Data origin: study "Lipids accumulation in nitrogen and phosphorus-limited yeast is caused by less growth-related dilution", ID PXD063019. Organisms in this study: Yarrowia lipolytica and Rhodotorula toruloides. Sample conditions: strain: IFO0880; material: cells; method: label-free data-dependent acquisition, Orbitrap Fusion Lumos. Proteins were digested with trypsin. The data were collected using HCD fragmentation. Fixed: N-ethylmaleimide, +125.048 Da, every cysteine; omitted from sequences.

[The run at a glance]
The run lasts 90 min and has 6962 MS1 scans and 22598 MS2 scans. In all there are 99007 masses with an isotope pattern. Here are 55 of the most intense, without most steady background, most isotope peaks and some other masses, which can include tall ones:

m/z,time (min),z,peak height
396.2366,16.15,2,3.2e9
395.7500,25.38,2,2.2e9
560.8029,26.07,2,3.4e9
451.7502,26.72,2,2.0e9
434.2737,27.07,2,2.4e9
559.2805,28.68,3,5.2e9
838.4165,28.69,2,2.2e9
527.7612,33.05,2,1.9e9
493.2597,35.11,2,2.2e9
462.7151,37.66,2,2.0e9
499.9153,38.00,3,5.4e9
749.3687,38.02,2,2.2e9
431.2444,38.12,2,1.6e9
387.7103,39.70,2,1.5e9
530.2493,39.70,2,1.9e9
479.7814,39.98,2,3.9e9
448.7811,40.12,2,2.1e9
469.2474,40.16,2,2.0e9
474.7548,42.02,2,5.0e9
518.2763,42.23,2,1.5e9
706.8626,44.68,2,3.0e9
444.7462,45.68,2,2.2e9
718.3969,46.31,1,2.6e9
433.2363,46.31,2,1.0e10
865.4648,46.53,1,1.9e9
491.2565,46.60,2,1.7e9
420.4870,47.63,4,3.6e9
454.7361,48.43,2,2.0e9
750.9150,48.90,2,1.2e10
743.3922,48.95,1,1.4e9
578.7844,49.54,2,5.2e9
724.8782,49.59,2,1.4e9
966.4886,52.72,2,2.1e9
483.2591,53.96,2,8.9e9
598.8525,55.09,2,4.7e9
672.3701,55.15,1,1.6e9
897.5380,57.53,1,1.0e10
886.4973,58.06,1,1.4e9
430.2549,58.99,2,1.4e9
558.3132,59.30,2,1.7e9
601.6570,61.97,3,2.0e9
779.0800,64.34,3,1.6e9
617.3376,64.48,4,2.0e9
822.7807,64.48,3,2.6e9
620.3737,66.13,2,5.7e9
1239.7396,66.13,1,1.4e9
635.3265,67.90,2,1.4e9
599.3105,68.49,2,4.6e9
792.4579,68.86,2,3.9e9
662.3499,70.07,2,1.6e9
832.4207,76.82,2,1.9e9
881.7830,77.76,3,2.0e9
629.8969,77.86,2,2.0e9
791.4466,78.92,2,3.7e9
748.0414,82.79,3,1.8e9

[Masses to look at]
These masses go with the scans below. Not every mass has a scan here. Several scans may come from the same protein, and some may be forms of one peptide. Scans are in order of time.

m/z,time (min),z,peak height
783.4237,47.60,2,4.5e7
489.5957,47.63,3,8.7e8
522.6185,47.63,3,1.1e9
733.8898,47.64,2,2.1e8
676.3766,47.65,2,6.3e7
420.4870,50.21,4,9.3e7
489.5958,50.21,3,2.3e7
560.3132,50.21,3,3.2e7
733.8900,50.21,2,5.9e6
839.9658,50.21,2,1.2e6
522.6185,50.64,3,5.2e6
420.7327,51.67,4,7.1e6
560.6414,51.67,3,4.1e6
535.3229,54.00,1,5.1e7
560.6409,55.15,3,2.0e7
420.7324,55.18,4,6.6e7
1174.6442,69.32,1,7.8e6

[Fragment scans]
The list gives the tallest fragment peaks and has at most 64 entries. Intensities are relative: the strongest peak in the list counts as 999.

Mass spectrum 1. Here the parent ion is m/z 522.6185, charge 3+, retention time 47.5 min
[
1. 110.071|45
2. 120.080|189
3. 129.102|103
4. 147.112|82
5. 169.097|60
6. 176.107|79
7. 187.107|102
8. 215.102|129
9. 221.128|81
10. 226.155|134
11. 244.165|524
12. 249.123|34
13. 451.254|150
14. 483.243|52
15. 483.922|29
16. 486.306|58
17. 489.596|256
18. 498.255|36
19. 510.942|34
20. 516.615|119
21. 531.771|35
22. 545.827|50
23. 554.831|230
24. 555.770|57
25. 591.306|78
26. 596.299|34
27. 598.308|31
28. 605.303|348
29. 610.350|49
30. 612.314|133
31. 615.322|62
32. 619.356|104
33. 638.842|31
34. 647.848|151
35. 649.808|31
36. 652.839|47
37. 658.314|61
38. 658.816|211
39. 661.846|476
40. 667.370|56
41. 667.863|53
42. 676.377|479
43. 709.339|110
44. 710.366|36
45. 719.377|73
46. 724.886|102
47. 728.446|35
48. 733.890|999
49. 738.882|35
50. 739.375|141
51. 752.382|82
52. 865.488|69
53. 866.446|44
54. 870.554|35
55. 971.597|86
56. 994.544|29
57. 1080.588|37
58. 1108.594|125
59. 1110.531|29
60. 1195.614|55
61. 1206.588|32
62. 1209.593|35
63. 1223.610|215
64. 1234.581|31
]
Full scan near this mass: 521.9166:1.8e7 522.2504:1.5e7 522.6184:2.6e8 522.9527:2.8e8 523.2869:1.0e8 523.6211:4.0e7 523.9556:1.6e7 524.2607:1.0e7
Proposed sequence: VDNEHTIRPFIPK
ID confidence: high, 99%
Source protein: Elongation factor 3 (FGENESH: predicted gene_12.28, A0A0K3CMT4)
Peak assignments:
* 110.071 = H immonium
* 120.080 = F immonium
* 129.102 = y1-H2O
* 147.112 = y1
* 187.107 = a2
* 215.102 = b2
* 226.155 = y2-H2O
* 244.165 = y2
* 451.254 = y11+++
* 483.243 = b8++
* 486.306 = y8++
* 489.596 = y12+++
* 516.615 = precursor-H2O+++
* 531.771 = b9++
* 545.827 = y9-H2O++
* 554.831 = y9++
* 596.299 = b10-H2O++
* 605.303 = b10++
* 610.350 = y10-H2O++
* 619.356 = y10++
* 652.839 = b11-H2O++
* 661.846 = b11++
* 667.370 = y11-H2O++
* 667.863 = y11-NH3++
* 676.377 = y11++
* 710.366 = b12++
* 724.886 = y12-H2O++
* 733.890 = y12++
* 870.554 = y7
* 971.597 = y8
* 1209.593 = b10

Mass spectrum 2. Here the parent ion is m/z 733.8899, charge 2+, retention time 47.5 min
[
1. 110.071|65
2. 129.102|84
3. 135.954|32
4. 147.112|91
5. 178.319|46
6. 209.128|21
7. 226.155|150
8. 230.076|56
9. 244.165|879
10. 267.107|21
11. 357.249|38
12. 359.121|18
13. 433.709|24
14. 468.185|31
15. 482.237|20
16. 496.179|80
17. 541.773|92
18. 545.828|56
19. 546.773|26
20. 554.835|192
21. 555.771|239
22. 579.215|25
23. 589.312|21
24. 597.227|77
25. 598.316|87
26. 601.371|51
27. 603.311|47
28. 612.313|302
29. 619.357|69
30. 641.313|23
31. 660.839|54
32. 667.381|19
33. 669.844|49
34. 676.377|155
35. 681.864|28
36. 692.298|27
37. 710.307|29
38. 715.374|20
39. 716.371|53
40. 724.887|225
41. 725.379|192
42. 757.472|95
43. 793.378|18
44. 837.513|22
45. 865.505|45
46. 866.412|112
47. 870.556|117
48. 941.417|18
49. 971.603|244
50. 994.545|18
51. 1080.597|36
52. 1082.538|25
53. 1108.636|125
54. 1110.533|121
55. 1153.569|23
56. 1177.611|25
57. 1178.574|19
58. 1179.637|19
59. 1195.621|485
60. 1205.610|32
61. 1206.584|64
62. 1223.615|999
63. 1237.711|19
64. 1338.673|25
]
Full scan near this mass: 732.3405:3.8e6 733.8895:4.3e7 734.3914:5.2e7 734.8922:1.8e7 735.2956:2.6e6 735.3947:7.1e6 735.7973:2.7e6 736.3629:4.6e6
Against scan 1, this peptide measures about 99.07 Da lighter. The two peak together, so the shorter may have broken off the longer in the ion source. Recurring here: that scan's y1, y2, y7, y8, y9++, y10++ and y11++. Shifted by that mass, divided by the ion's charge: that scan's b8++ to 433.709 (b7++ here), b9++ to 482.237 (b8++ here), b10 to 1110.533 (b9 here), b10++ to 555.771 (b9++ here), b11++ to 612.313 (b10++ here).
Proposed sequence: DNEHTIRPFIPK
ID confidence: high, 99%
Source protein: Elongation factor 3 (FGENESH: predicted gene_12.28, A0A0K3CMT4)
Peak assignments:
* 110.071 = H immonium
* 129.102 = y1-H2O
* 147.112 = y1
* 226.155 = y2-H2O
* 230.076 = b2
* 244.165 = y2
* 267.107 = int EH
* 357.249 = y3
* 359.121 = b3
* 433.709 = b7++
* 468.185 = a4
* 482.237 = b8++
* 496.179 = b4
* 545.828 = y9-H2O++
* 554.835 = y9++
* 555.771 = b9++
* 579.215 = b5-H2O
* 597.227 = b5
* 601.371 = y5
* 603.311 = b10-H2O++
* 612.313 = b10++
* 619.357 = y10++
* 660.839 = b11++
* 676.377 = y11++
* 692.298 = b6-H2O
* 710.307 = b6
* 724.887 = precursor-H2O++
* 725.379 = precursor-NH3++
* 757.472 = y6
* 866.412 = b7
* 870.556 = y7
* 971.603 = y8
* 1082.538 = a9
* 1110.533 = b9
* 1195.621 = a10
* 1205.610 = b10-H2O
* 1206.584 = b10-NH3
* 1223.615 = b10
* 1237.711 = y10

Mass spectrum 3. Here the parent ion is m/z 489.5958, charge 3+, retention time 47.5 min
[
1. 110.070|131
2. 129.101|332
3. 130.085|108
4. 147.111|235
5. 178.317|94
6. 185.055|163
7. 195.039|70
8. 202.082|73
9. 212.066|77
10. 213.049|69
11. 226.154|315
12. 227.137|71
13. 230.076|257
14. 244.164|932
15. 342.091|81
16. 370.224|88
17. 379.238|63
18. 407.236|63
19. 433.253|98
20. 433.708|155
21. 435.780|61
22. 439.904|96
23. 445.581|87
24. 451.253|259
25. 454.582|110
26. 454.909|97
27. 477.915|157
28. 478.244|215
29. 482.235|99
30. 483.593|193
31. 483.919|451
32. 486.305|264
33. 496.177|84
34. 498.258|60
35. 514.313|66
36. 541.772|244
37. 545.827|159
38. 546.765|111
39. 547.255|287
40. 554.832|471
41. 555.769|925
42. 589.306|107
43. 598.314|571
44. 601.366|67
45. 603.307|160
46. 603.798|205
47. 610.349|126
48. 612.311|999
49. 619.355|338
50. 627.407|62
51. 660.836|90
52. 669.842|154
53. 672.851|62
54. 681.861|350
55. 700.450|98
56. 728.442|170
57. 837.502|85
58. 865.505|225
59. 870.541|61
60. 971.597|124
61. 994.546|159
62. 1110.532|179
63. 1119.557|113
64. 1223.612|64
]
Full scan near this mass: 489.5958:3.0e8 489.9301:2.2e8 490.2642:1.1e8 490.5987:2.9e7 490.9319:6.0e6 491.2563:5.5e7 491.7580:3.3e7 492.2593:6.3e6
The same neutral mass as scan 2, at another charge and at about the same time. Shared peaks include scan 2's b11++, y1, y2, y5, y7, y8, y9++ and y10++.
Proposed sequence: DNEHTIRPFIPK
ID confidence: high, 99%
Source protein: Elongation factor 3 (FGENESH: predicted gene_12.28, A0A0K3CMT4)
Peak assignments:
* 110.070 = H immonium
* 129.101 = y1-H2O
* 130.085 = y1-NH3
* 147.111 = y1
* 202.082 = a2
* 212.066 = b2-H2O
* 213.049 = b2-NH3
* 226.154 = y2-H2O
* 227.137 = y2-NH3
* 230.076 = b2
* 244.164 = y2
* 342.091 = b3-NH3
* 370.224 = y9+++
* 379.238 = y6++
* 433.708 = b7++
* 435.780 = y7++
* 451.253 = y11+++
* 482.235 = b8++
* 483.593 = precursor-H2O+++
* 483.919 = precursor-NH3+++
* 486.305 = y8++
* 496.177 = b4
* 514.313 = int IRPF
* 545.827 = y9-H2O++
* 546.765 = b9-H2O++
* 547.255 = b9-NH3++
* 554.832 = y9++
* 555.769 = b9++
* 601.366 = y5
* 603.307 = b10-H2O++
* 603.798 = b10-NH3++
* 610.349 = y10-H2O++
* 612.311 = b10++
* 619.355 = y10++
* 660.836 = b11++
* 870.541 = y7
* 971.597 = y8
* 1110.532 = b9
* 1223.612 = b10

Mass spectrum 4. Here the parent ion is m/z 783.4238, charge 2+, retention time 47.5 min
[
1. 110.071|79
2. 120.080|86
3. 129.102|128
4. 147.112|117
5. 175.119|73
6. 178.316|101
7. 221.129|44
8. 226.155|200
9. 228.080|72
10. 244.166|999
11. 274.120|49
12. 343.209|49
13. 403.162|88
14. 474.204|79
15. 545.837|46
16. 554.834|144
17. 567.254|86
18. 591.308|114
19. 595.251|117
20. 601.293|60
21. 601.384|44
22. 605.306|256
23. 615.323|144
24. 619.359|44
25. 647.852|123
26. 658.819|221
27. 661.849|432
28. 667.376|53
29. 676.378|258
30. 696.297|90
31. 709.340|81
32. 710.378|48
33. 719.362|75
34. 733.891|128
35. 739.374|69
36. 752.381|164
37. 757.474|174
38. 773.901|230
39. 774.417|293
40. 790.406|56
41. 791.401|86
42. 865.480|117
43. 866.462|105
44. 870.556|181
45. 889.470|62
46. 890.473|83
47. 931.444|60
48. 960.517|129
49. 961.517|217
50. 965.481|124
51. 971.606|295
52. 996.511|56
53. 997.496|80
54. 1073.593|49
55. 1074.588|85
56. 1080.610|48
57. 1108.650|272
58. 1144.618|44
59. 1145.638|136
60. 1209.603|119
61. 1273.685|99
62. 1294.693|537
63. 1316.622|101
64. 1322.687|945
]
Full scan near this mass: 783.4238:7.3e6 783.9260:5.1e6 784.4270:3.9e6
Same neutral mass as scan 1, in a different charge state and at about the same time. The peaks in common include scan 1's y1, y2, y7, y8, y9++, y10++, y11++ and y12++.
Proposed sequence: VDNEHTIRPFIPK
ID confidence: high, 99%
Source protein: Elongation factor 3 (FGENESH: predicted gene_12.28, A0A0K3CMT4)
Peak assignments:
* 110.071 = H immonium
* 120.080 = F immonium
* 129.102 = y1-H2O
* 147.112 = y1
* 226.155 = y2-H2O
* 244.166 = y2
* 554.834 = y9++
* 567.254 = a5
* 595.251 = b5
* 605.306 = b10++
* 619.359 = y10++
* 661.849 = b11++
* 667.376 = y11-H2O++
* 676.378 = y11++
* 696.297 = b6
* 710.378 = b12++
* 733.891 = y12++
* 757.474 = y6
* 774.417 = precursor-H2O++
* 870.556 = y7
* 965.481 = b8
* 971.606 = y8
* 1209.603 = b10
* 1294.693 = a11
* 1322.687 = b11

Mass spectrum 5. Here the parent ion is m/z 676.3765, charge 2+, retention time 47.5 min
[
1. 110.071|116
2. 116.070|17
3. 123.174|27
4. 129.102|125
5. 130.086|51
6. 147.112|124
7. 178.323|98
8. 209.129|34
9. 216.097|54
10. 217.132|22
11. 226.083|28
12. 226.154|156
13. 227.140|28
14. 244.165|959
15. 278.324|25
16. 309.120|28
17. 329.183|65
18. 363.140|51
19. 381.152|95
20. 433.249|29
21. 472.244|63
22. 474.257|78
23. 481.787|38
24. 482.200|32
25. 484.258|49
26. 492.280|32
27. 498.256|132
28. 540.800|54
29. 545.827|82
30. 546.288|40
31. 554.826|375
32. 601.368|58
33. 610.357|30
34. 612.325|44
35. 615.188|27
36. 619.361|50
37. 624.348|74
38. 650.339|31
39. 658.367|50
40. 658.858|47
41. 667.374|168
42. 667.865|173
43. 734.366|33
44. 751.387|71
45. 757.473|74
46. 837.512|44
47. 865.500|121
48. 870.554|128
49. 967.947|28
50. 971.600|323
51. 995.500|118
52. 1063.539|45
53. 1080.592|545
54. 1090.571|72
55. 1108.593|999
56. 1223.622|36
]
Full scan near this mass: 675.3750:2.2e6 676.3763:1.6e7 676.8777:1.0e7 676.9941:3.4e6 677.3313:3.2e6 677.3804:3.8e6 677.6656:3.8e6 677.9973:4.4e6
Against scan 2, this peptide measures about 115.03 Da lighter. The two peak together, so the shorter may have broken off the longer in the ion source. Recurring here: that scan's y1, y2, y5, y6, y7, y8, y9++ and y10++. Shifted by that mass, divided by the ion's charge: scan 2's b4 to 381.152 (b3 here), b5 to 482.200 (b4 here), b7 to 751.387 (b6 here), b9 to 995.500 (b8 here), b9++ to 498.256 (b8++ here).
Proposed sequence: NEHTIRPFIPK
ID confidence: high, 99%
Source protein: Elongation factor 3 (FGENESH: predicted gene_12.28, A0A0K3CMT4)
Peak assignments:
* 110.071 = H immonium
* 129.102 = y1-H2O
* 130.086 = y1-NH3
* 147.112 = y1
* 216.097 = a2
* 226.083 = b2-H2O
* 226.154 = y2-H2O
* 227.140 = y2-NH3
* 244.165 = y2
* 363.140 = b3-H2O
* 381.152 = b3
* 482.200 = b4
* 498.256 = b8++
* 545.827 = y9-H2O++
* 546.288 = b9-NH3++
* 554.826 = y9++
* 601.368 = y5
* 610.357 = y10-H2O++
* 619.361 = y10++
* 667.374 = precursor-H2O++
* 667.865 = precursor-NH3++
* 734.366 = b6-NH3
* 751.387 = b6
* 757.473 = y6
* 870.554 = y7
* 971.600 = y8
* 995.500 = b8
* 1080.592 = a9
* 1090.571 = b9-H2O
* 1108.593 = b9

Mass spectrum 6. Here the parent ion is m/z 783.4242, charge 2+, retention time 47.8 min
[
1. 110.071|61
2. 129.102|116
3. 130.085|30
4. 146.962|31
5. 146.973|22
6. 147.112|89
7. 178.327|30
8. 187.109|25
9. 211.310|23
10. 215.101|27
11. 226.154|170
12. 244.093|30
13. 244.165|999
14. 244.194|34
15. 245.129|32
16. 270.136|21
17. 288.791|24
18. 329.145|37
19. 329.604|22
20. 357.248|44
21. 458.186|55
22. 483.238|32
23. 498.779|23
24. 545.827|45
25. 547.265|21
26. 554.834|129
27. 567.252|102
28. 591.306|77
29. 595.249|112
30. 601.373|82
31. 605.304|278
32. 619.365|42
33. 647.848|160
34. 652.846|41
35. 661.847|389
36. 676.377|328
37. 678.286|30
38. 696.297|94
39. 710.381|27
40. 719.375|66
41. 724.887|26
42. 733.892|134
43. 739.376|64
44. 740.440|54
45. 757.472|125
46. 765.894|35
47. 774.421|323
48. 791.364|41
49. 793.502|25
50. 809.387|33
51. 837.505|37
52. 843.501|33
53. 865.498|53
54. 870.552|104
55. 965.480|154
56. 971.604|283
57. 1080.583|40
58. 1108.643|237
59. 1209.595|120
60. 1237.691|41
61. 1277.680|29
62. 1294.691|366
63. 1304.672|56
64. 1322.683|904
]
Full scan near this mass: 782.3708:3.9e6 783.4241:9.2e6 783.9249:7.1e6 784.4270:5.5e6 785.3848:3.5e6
The same neutral mass as scan 1, in a different charge state and at about the same time. Recurring here: scan 1's y1, y2, y7, y8, y9++, y10++, y11++ and y12++.
Proposed sequence: VDNEHTIRPFIPK
ID confidence: high, 99%
Source protein: Elongation factor 3 (FGENESH: predicted gene_12.28, A0A0K3CMT4)
Peak assignments:
* 110.071 = H immonium
* 129.102 = y1-H2O
* 130.085 = y1-NH3
* 147.112 = y1
* 187.109 = a2
* 215.101 = b2
* 226.154 = y2-H2O
* 244.093 = int NE
* 244.165 = y2
* 245.129 = int PF
* 329.145 = b3
* 357.248 = y3
* 458.186 = b4
* 483.238 = b8++
* 545.827 = y9-H2O++
* 554.834 = y9++
* 567.252 = a5
* 595.249 = b5
* 601.373 = y5
* 605.304 = b10++
* 619.365 = y10++
* 652.846 = b11-H2O++
* 661.847 = b11++
* 676.377 = y11++
* 678.286 = b6-H2O
* 696.297 = b6
* 710.381 = b12++
* 724.887 = y12-H2O++
* 733.892 = y12++
* 740.440 = y6-NH3
* 757.472 = y6
* 774.421 = precursor-H2O++
* 791.364 = b7-H2O
* 809.387 = b7
* 870.552 = y7
* 965.480 = b8
* 971.604 = y8
* 1108.643 = y9
* 1209.595 = b10
* 1237.691 = y10
* 1294.691 = a11
* 1304.672 = b11-H2O
* 1322.683 = b11

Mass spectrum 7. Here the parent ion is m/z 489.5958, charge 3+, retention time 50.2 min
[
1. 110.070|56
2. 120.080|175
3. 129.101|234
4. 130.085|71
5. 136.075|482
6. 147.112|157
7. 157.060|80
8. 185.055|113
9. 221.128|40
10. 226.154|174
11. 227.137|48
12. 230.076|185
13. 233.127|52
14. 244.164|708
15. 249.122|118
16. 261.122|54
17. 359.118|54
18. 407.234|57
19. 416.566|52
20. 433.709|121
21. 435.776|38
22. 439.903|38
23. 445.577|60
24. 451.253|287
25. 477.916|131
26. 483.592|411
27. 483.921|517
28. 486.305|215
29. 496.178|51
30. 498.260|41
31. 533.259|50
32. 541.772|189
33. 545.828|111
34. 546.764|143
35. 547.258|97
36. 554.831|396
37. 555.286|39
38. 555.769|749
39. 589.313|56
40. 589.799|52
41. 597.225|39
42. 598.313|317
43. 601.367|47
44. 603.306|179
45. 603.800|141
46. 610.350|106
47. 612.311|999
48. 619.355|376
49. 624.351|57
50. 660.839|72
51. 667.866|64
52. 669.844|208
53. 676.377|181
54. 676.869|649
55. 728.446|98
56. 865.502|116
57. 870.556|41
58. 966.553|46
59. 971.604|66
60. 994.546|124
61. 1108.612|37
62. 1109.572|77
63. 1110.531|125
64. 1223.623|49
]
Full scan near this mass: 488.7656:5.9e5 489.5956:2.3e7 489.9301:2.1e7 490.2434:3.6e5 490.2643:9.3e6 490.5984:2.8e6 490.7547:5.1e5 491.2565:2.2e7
Same precursor as scan 3, but 3 min later. Recurring here: that scan's y5, y7, y7++, y8, y8++, y9++, y10++ and y11+++.
Proposed sequence: DNEHTIRPFIPK
ID confidence: high, 99%
Source protein: Elongation factor 3 (FGENESH: predicted gene_12.28, A0A0K3CMT4)
Peak assignments:
* 110.070 = H immonium
* 120.080 = F immonium
* 129.101 = y1-H2O
* 130.085 = y1-NH3
* 147.112 = y1
* 226.154 = y2-H2O
* 227.137 = y2-NH3
* 230.076 = b2
* 244.164 = y2
* 359.118 = b3
* 433.709 = b7++
* 435.776 = y7++
* 451.253 = y11+++
* 483.592 = precursor-H2O+++
* 483.921 = precursor-NH3+++
* 486.305 = y8++
* 496.178 = b4
* 545.828 = y9-H2O++
* 546.764 = b9-H2O++
* 547.258 = b9-NH3++
* 554.831 = y9++
* 555.769 = b9++
* 597.225 = b5
* 601.367 = y5
* 603.306 = b10-H2O++
* 603.800 = b10-NH3++
* 610.350 = y10-H2O++
* 612.311 = b10++
* 619.355 = y10++
* 660.839 = b11++
* 667.866 = y11-NH3++
* 676.377 = y11++
* 870.556 = y7
* 971.604 = y8
* 1110.531 = b9
* 1223.623 = b10

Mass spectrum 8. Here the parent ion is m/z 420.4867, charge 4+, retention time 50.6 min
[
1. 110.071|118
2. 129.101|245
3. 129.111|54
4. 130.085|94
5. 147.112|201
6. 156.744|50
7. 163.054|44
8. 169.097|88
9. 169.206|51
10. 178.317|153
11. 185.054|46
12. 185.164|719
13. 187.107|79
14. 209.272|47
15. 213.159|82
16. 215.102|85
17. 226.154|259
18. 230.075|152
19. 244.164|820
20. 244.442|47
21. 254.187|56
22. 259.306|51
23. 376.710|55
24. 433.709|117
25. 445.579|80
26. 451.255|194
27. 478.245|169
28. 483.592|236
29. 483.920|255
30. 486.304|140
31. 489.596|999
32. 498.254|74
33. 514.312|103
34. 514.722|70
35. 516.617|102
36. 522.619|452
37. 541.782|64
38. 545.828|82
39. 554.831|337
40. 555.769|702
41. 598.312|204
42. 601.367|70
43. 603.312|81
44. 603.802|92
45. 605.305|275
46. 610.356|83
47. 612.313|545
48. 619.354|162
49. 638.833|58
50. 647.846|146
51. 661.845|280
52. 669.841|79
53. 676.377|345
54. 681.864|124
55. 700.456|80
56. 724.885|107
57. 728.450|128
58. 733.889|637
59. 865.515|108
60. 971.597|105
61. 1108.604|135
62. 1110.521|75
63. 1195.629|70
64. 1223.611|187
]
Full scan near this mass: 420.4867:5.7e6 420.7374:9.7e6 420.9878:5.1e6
Against scan 6, this peptide measures about 113.08 Da heavier. The peaks in common include that scan's y1, y2, y5, y8, y9++, y10++, y11++ and y12++. Moved by the same mass, divided by the ion's charge: that scan's b10++ to 661.845 (b11++ here).
Proposed sequence: LVDNEHTIRPFIPK
ID confidence: high, 99%
Source protein: Elongation factor 3 (FGENESH: predicted gene_12.28, A0A0K3CMT4)
Peak assignments:
* 110.071 = H immonium
* 129.101 = y1-H2O
* 130.085 = y1-NH3
* 147.112 = y1
* 185.164 = a2
* 187.107 = int VD-CO
* 213.159 = b2
* 215.102 = int VD
* 226.154 = y2-H2O
* 230.075 = int DN
* 244.164 = y2
* 451.255 = y11+++
* 486.304 = y8++
* 489.596 = y12+++
* 514.312 = int IRPF
* 522.619 = y13+++
* 545.828 = y9-H2O++
* 554.831 = y9++
* 601.367 = y5
* 610.356 = y10-H2O++
* 619.354 = y10++
* 661.845 = b11++
* 676.377 = y11++
* 724.885 = y12-H2O++
* 733.889 = y12++
* 971.597 = y8

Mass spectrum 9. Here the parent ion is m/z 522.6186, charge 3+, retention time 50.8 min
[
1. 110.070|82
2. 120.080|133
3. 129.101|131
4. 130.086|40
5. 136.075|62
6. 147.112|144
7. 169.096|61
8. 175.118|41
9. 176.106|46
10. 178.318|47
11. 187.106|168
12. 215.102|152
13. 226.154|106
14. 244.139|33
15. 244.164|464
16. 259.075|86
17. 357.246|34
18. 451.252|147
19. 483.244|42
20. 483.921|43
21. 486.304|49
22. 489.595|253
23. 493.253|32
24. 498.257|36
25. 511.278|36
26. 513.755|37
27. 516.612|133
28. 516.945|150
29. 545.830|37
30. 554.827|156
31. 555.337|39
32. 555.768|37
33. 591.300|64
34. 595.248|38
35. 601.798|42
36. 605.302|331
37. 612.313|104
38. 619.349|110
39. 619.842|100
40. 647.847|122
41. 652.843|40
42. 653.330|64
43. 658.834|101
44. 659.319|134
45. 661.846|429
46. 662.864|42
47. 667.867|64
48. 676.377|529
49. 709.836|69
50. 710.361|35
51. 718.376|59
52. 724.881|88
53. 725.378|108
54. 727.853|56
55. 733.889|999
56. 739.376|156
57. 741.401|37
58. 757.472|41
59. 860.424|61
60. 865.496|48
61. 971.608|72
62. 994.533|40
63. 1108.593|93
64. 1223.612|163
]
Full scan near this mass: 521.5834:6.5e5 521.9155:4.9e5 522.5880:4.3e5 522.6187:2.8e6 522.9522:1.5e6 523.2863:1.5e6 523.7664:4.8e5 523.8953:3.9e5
The same neutral mass as scan 6, at another charge, but 3 min later. Shared peaks include scan 6's y1, y2, y3, y6, y8, y9++, y11++ and y12++.
Proposed sequence: VDNEHTIRPFIPK
ID confidence: high, 99%
Source protein: Elongation factor 3 (FGENESH: predicted gene_12.28, A0A0K3CMT4)
Peak assignments:
* 110.070 = H immonium
* 120.080 = F immonium
* 129.101 = y1-H2O
* 130.086 = y1-NH3
* 147.112 = y1
* 187.106 = a2
* 215.102 = b2
* 226.154 = y2-H2O
* 244.164 = y2
* 357.246 = y3
* 451.252 = y11+++
* 483.244 = b8++
* 486.304 = y8++
* 489.595 = y12+++
* 516.612 = precursor-H2O+++
* 516.945 = precursor-NH3+++
* 545.830 = y9-H2O++
* 554.827 = y9++
* 595.248 = b5
* 605.302 = b10++
* 619.349 = y10++
* 652.843 = b11-H2O++
* 653.330 = b11-NH3++
* 661.846 = b11++
* 667.867 = y11-NH3++
* 676.377 = y11++
* 710.361 = b12++
* 724.881 = y12-H2O++
* 725.378 = y12-NH3++
* 733.889 = y12++
* 757.472 = y6
* 971.608 = y8

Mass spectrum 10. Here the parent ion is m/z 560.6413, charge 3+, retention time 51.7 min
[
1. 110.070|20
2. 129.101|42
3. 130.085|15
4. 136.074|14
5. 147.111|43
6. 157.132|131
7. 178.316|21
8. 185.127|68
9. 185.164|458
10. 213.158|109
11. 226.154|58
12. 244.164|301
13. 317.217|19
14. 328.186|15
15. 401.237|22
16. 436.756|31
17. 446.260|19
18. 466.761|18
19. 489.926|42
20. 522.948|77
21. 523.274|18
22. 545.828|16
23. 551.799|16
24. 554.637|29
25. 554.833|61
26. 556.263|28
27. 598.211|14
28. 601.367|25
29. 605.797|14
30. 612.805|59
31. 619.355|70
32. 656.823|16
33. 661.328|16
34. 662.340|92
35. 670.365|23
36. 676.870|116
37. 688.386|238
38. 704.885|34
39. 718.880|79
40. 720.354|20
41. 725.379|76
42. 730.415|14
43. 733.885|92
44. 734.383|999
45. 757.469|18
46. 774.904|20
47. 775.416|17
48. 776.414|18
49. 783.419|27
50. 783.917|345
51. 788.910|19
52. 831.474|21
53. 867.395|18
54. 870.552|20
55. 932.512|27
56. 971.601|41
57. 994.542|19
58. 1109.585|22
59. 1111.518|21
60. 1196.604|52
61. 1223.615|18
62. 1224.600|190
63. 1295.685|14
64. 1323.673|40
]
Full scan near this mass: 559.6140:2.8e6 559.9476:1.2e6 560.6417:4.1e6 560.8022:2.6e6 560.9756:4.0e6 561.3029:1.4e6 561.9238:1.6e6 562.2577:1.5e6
Compared with scan 8, this peptide measures about 0.98 Da heavier. Shared peaks include scan 8's b2, y1, y2, y5, y8, y9++ and y10++. Moved by the same mass, divided by the ion's charge: that scan's b11++ to 662.340, y11++ to 676.870, y12++ to 734.383, y12+++ to 489.926, y13+++ to 522.948.
Proposed sequence: LVDN[+0.9840]EHTIRPFIPK
ID confidence: high, 99%
Source protein: Elongation factor 3 (FGENESH: predicted gene_12.28, A0A0K3CMT4)
Peak assignments:
* 110.070 = H immonium
* 129.101 = y1-H2O
* 130.085 = y1-NH3
* 147.111 = y1
* 185.164 = a2
* 213.158 = b2
* 226.154 = y2-H2O
* 244.164 = y2
* 328.186 = b3
* 489.926 = y12+++
* 522.948 = y13+++
* 545.828 = y9-H2O++
* 554.637 = precursor-H2O+++
* 554.833 = y9++
* 601.367 = y5
* 619.355 = y10++
* 662.340 = b11++
* 676.870 = y11++
* 718.880 = b12++
* 725.379 = y12-H2O++
* 734.383 = y12++
* 757.469 = y6
* 774.904 = y13-H2O++
* 775.416 = y13-NH3++
* 783.917 = y13++
* 870.552 = y7
* 971.601 = y8
* 1323.673 = b11

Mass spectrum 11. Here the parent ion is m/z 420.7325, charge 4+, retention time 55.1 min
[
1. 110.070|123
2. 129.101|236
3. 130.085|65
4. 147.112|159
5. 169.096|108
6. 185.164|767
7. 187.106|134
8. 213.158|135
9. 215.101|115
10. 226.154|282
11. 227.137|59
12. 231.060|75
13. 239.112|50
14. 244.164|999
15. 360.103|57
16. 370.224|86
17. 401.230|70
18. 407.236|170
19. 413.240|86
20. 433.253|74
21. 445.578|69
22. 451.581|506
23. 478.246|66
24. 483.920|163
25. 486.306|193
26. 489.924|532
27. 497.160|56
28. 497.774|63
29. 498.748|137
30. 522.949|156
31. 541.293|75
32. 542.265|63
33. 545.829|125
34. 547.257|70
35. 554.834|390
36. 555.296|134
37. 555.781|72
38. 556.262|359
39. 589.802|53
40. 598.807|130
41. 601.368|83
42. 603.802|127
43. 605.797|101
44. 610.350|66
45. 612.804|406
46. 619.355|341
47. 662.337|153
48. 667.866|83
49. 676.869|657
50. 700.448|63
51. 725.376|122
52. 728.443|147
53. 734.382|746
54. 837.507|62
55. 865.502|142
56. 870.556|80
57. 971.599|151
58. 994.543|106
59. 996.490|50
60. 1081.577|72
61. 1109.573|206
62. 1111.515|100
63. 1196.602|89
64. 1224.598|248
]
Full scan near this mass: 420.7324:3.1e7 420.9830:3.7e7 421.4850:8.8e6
The same neutral mass as scan 10, at another charge, but 3 min later. Shared peaks include that scan's y7, y8, y9++, y10++, y11++, y12++, y12+++ and y13+++.
Proposed sequence: LVDN[+0.9840]EHTIRPFIPK
ID confidence: high, 98%
Source protein: Elongation factor 3 (FGENESH: predicted gene_12.28, A0A0K3CMT4)
Peak assignments:
* 110.070 = H immonium
* 129.101 = y1-H2O
* 130.085 = y1-NH3
* 147.112 = y1
* 185.164 = a2
* 187.106 = int VD-CO
* 213.158 = b2
* 215.101 = int VD
* 226.154 = y2-H2O
* 227.137 = y2-NH3
* 231.060 = int DN[+0.9840]
* 239.112 = int HT
* 244.164 = y2
* 360.103 = int DN[+0.9840]E
* 370.224 = y9+++
* 401.230 = int RPF
* 413.240 = y10+++
* 451.581 = y11+++
* 486.306 = y8++
* 489.924 = y12+++
* 497.160 = int DN[+0.9840]EH
* 522.949 = y13+++
* 545.829 = y9-H2O++
* 554.834 = y9++
* 601.368 = y5
* 610.350 = y10-H2O++
* 619.355 = y10++
* 662.337 = b11++
* 667.866 = y11-H2O++
* 676.869 = y11++
* 725.376 = y12-H2O++
* 734.382 = y12++
* 870.556 = y7
* 971.599 = y8

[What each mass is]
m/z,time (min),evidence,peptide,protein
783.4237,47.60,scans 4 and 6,VDNEHTIRPFIPK,Elongation factor 3 (A0A0K3CMT4)
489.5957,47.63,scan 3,DNEHTIRPFIPK,Elongation factor 3 (A0A0K3CMT4)
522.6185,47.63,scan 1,VDNEHTIRPFIPK,Elongation factor 3 (A0A0K3CMT4)
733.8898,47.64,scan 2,DNEHTIRPFIPK,Elongation factor 3 (A0A0K3CMT4)
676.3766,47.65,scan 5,NEHTIRPFIPK,Elongation factor 3 (A0A0K3CMT4)
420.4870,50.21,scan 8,LVDNEHTIRPFIPK,Elongation factor 3 (A0A0K3CMT4)
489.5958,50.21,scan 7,DNEHTIRPFIPK,Elongation factor 3 (A0A0K3CMT4)
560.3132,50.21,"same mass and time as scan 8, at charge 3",LVDNEHTIRPFIPK,Elongation factor 3 (A0A0K3CMT4)
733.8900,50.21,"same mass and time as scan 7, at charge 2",DNEHTIRPFIPK,Elongation factor 3 (A0A0K3CMT4)
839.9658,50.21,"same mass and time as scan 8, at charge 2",LVDNEHTIRPFIPK,Elongation factor 3 (A0A0K3CMT4)
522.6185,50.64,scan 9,VDNEHTIRPFIPK,Elongation factor 3 (A0A0K3CMT4)
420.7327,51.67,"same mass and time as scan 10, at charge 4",LVDN[+0.9840]EHTIRPFIPK,Elongation factor 3 (A0A0K3CMT4)
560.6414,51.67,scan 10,LVDN[+0.9840]EHTIRPFIPK,Elongation factor 3 (A0A0K3CMT4)
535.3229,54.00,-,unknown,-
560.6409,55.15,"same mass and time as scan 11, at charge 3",LVDN[+0.9840]EHTIRPFIPK,Elongation factor 3 (A0A0K3CMT4)
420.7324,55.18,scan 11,LVDN[+0.9840]EHTIRPFIPK,Elongation factor 3 (A0A0K3CMT4)
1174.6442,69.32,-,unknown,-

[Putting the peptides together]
- Scans 1, 2, 3, 4, 5, 6, 7, 8, 9, 10 and 11: 4 peptides of Elongation factor 3 (FGENESH: predicted gene_12.28, A0A0K3CMT4). These scans cover residues 304-317 of its 1073 residues.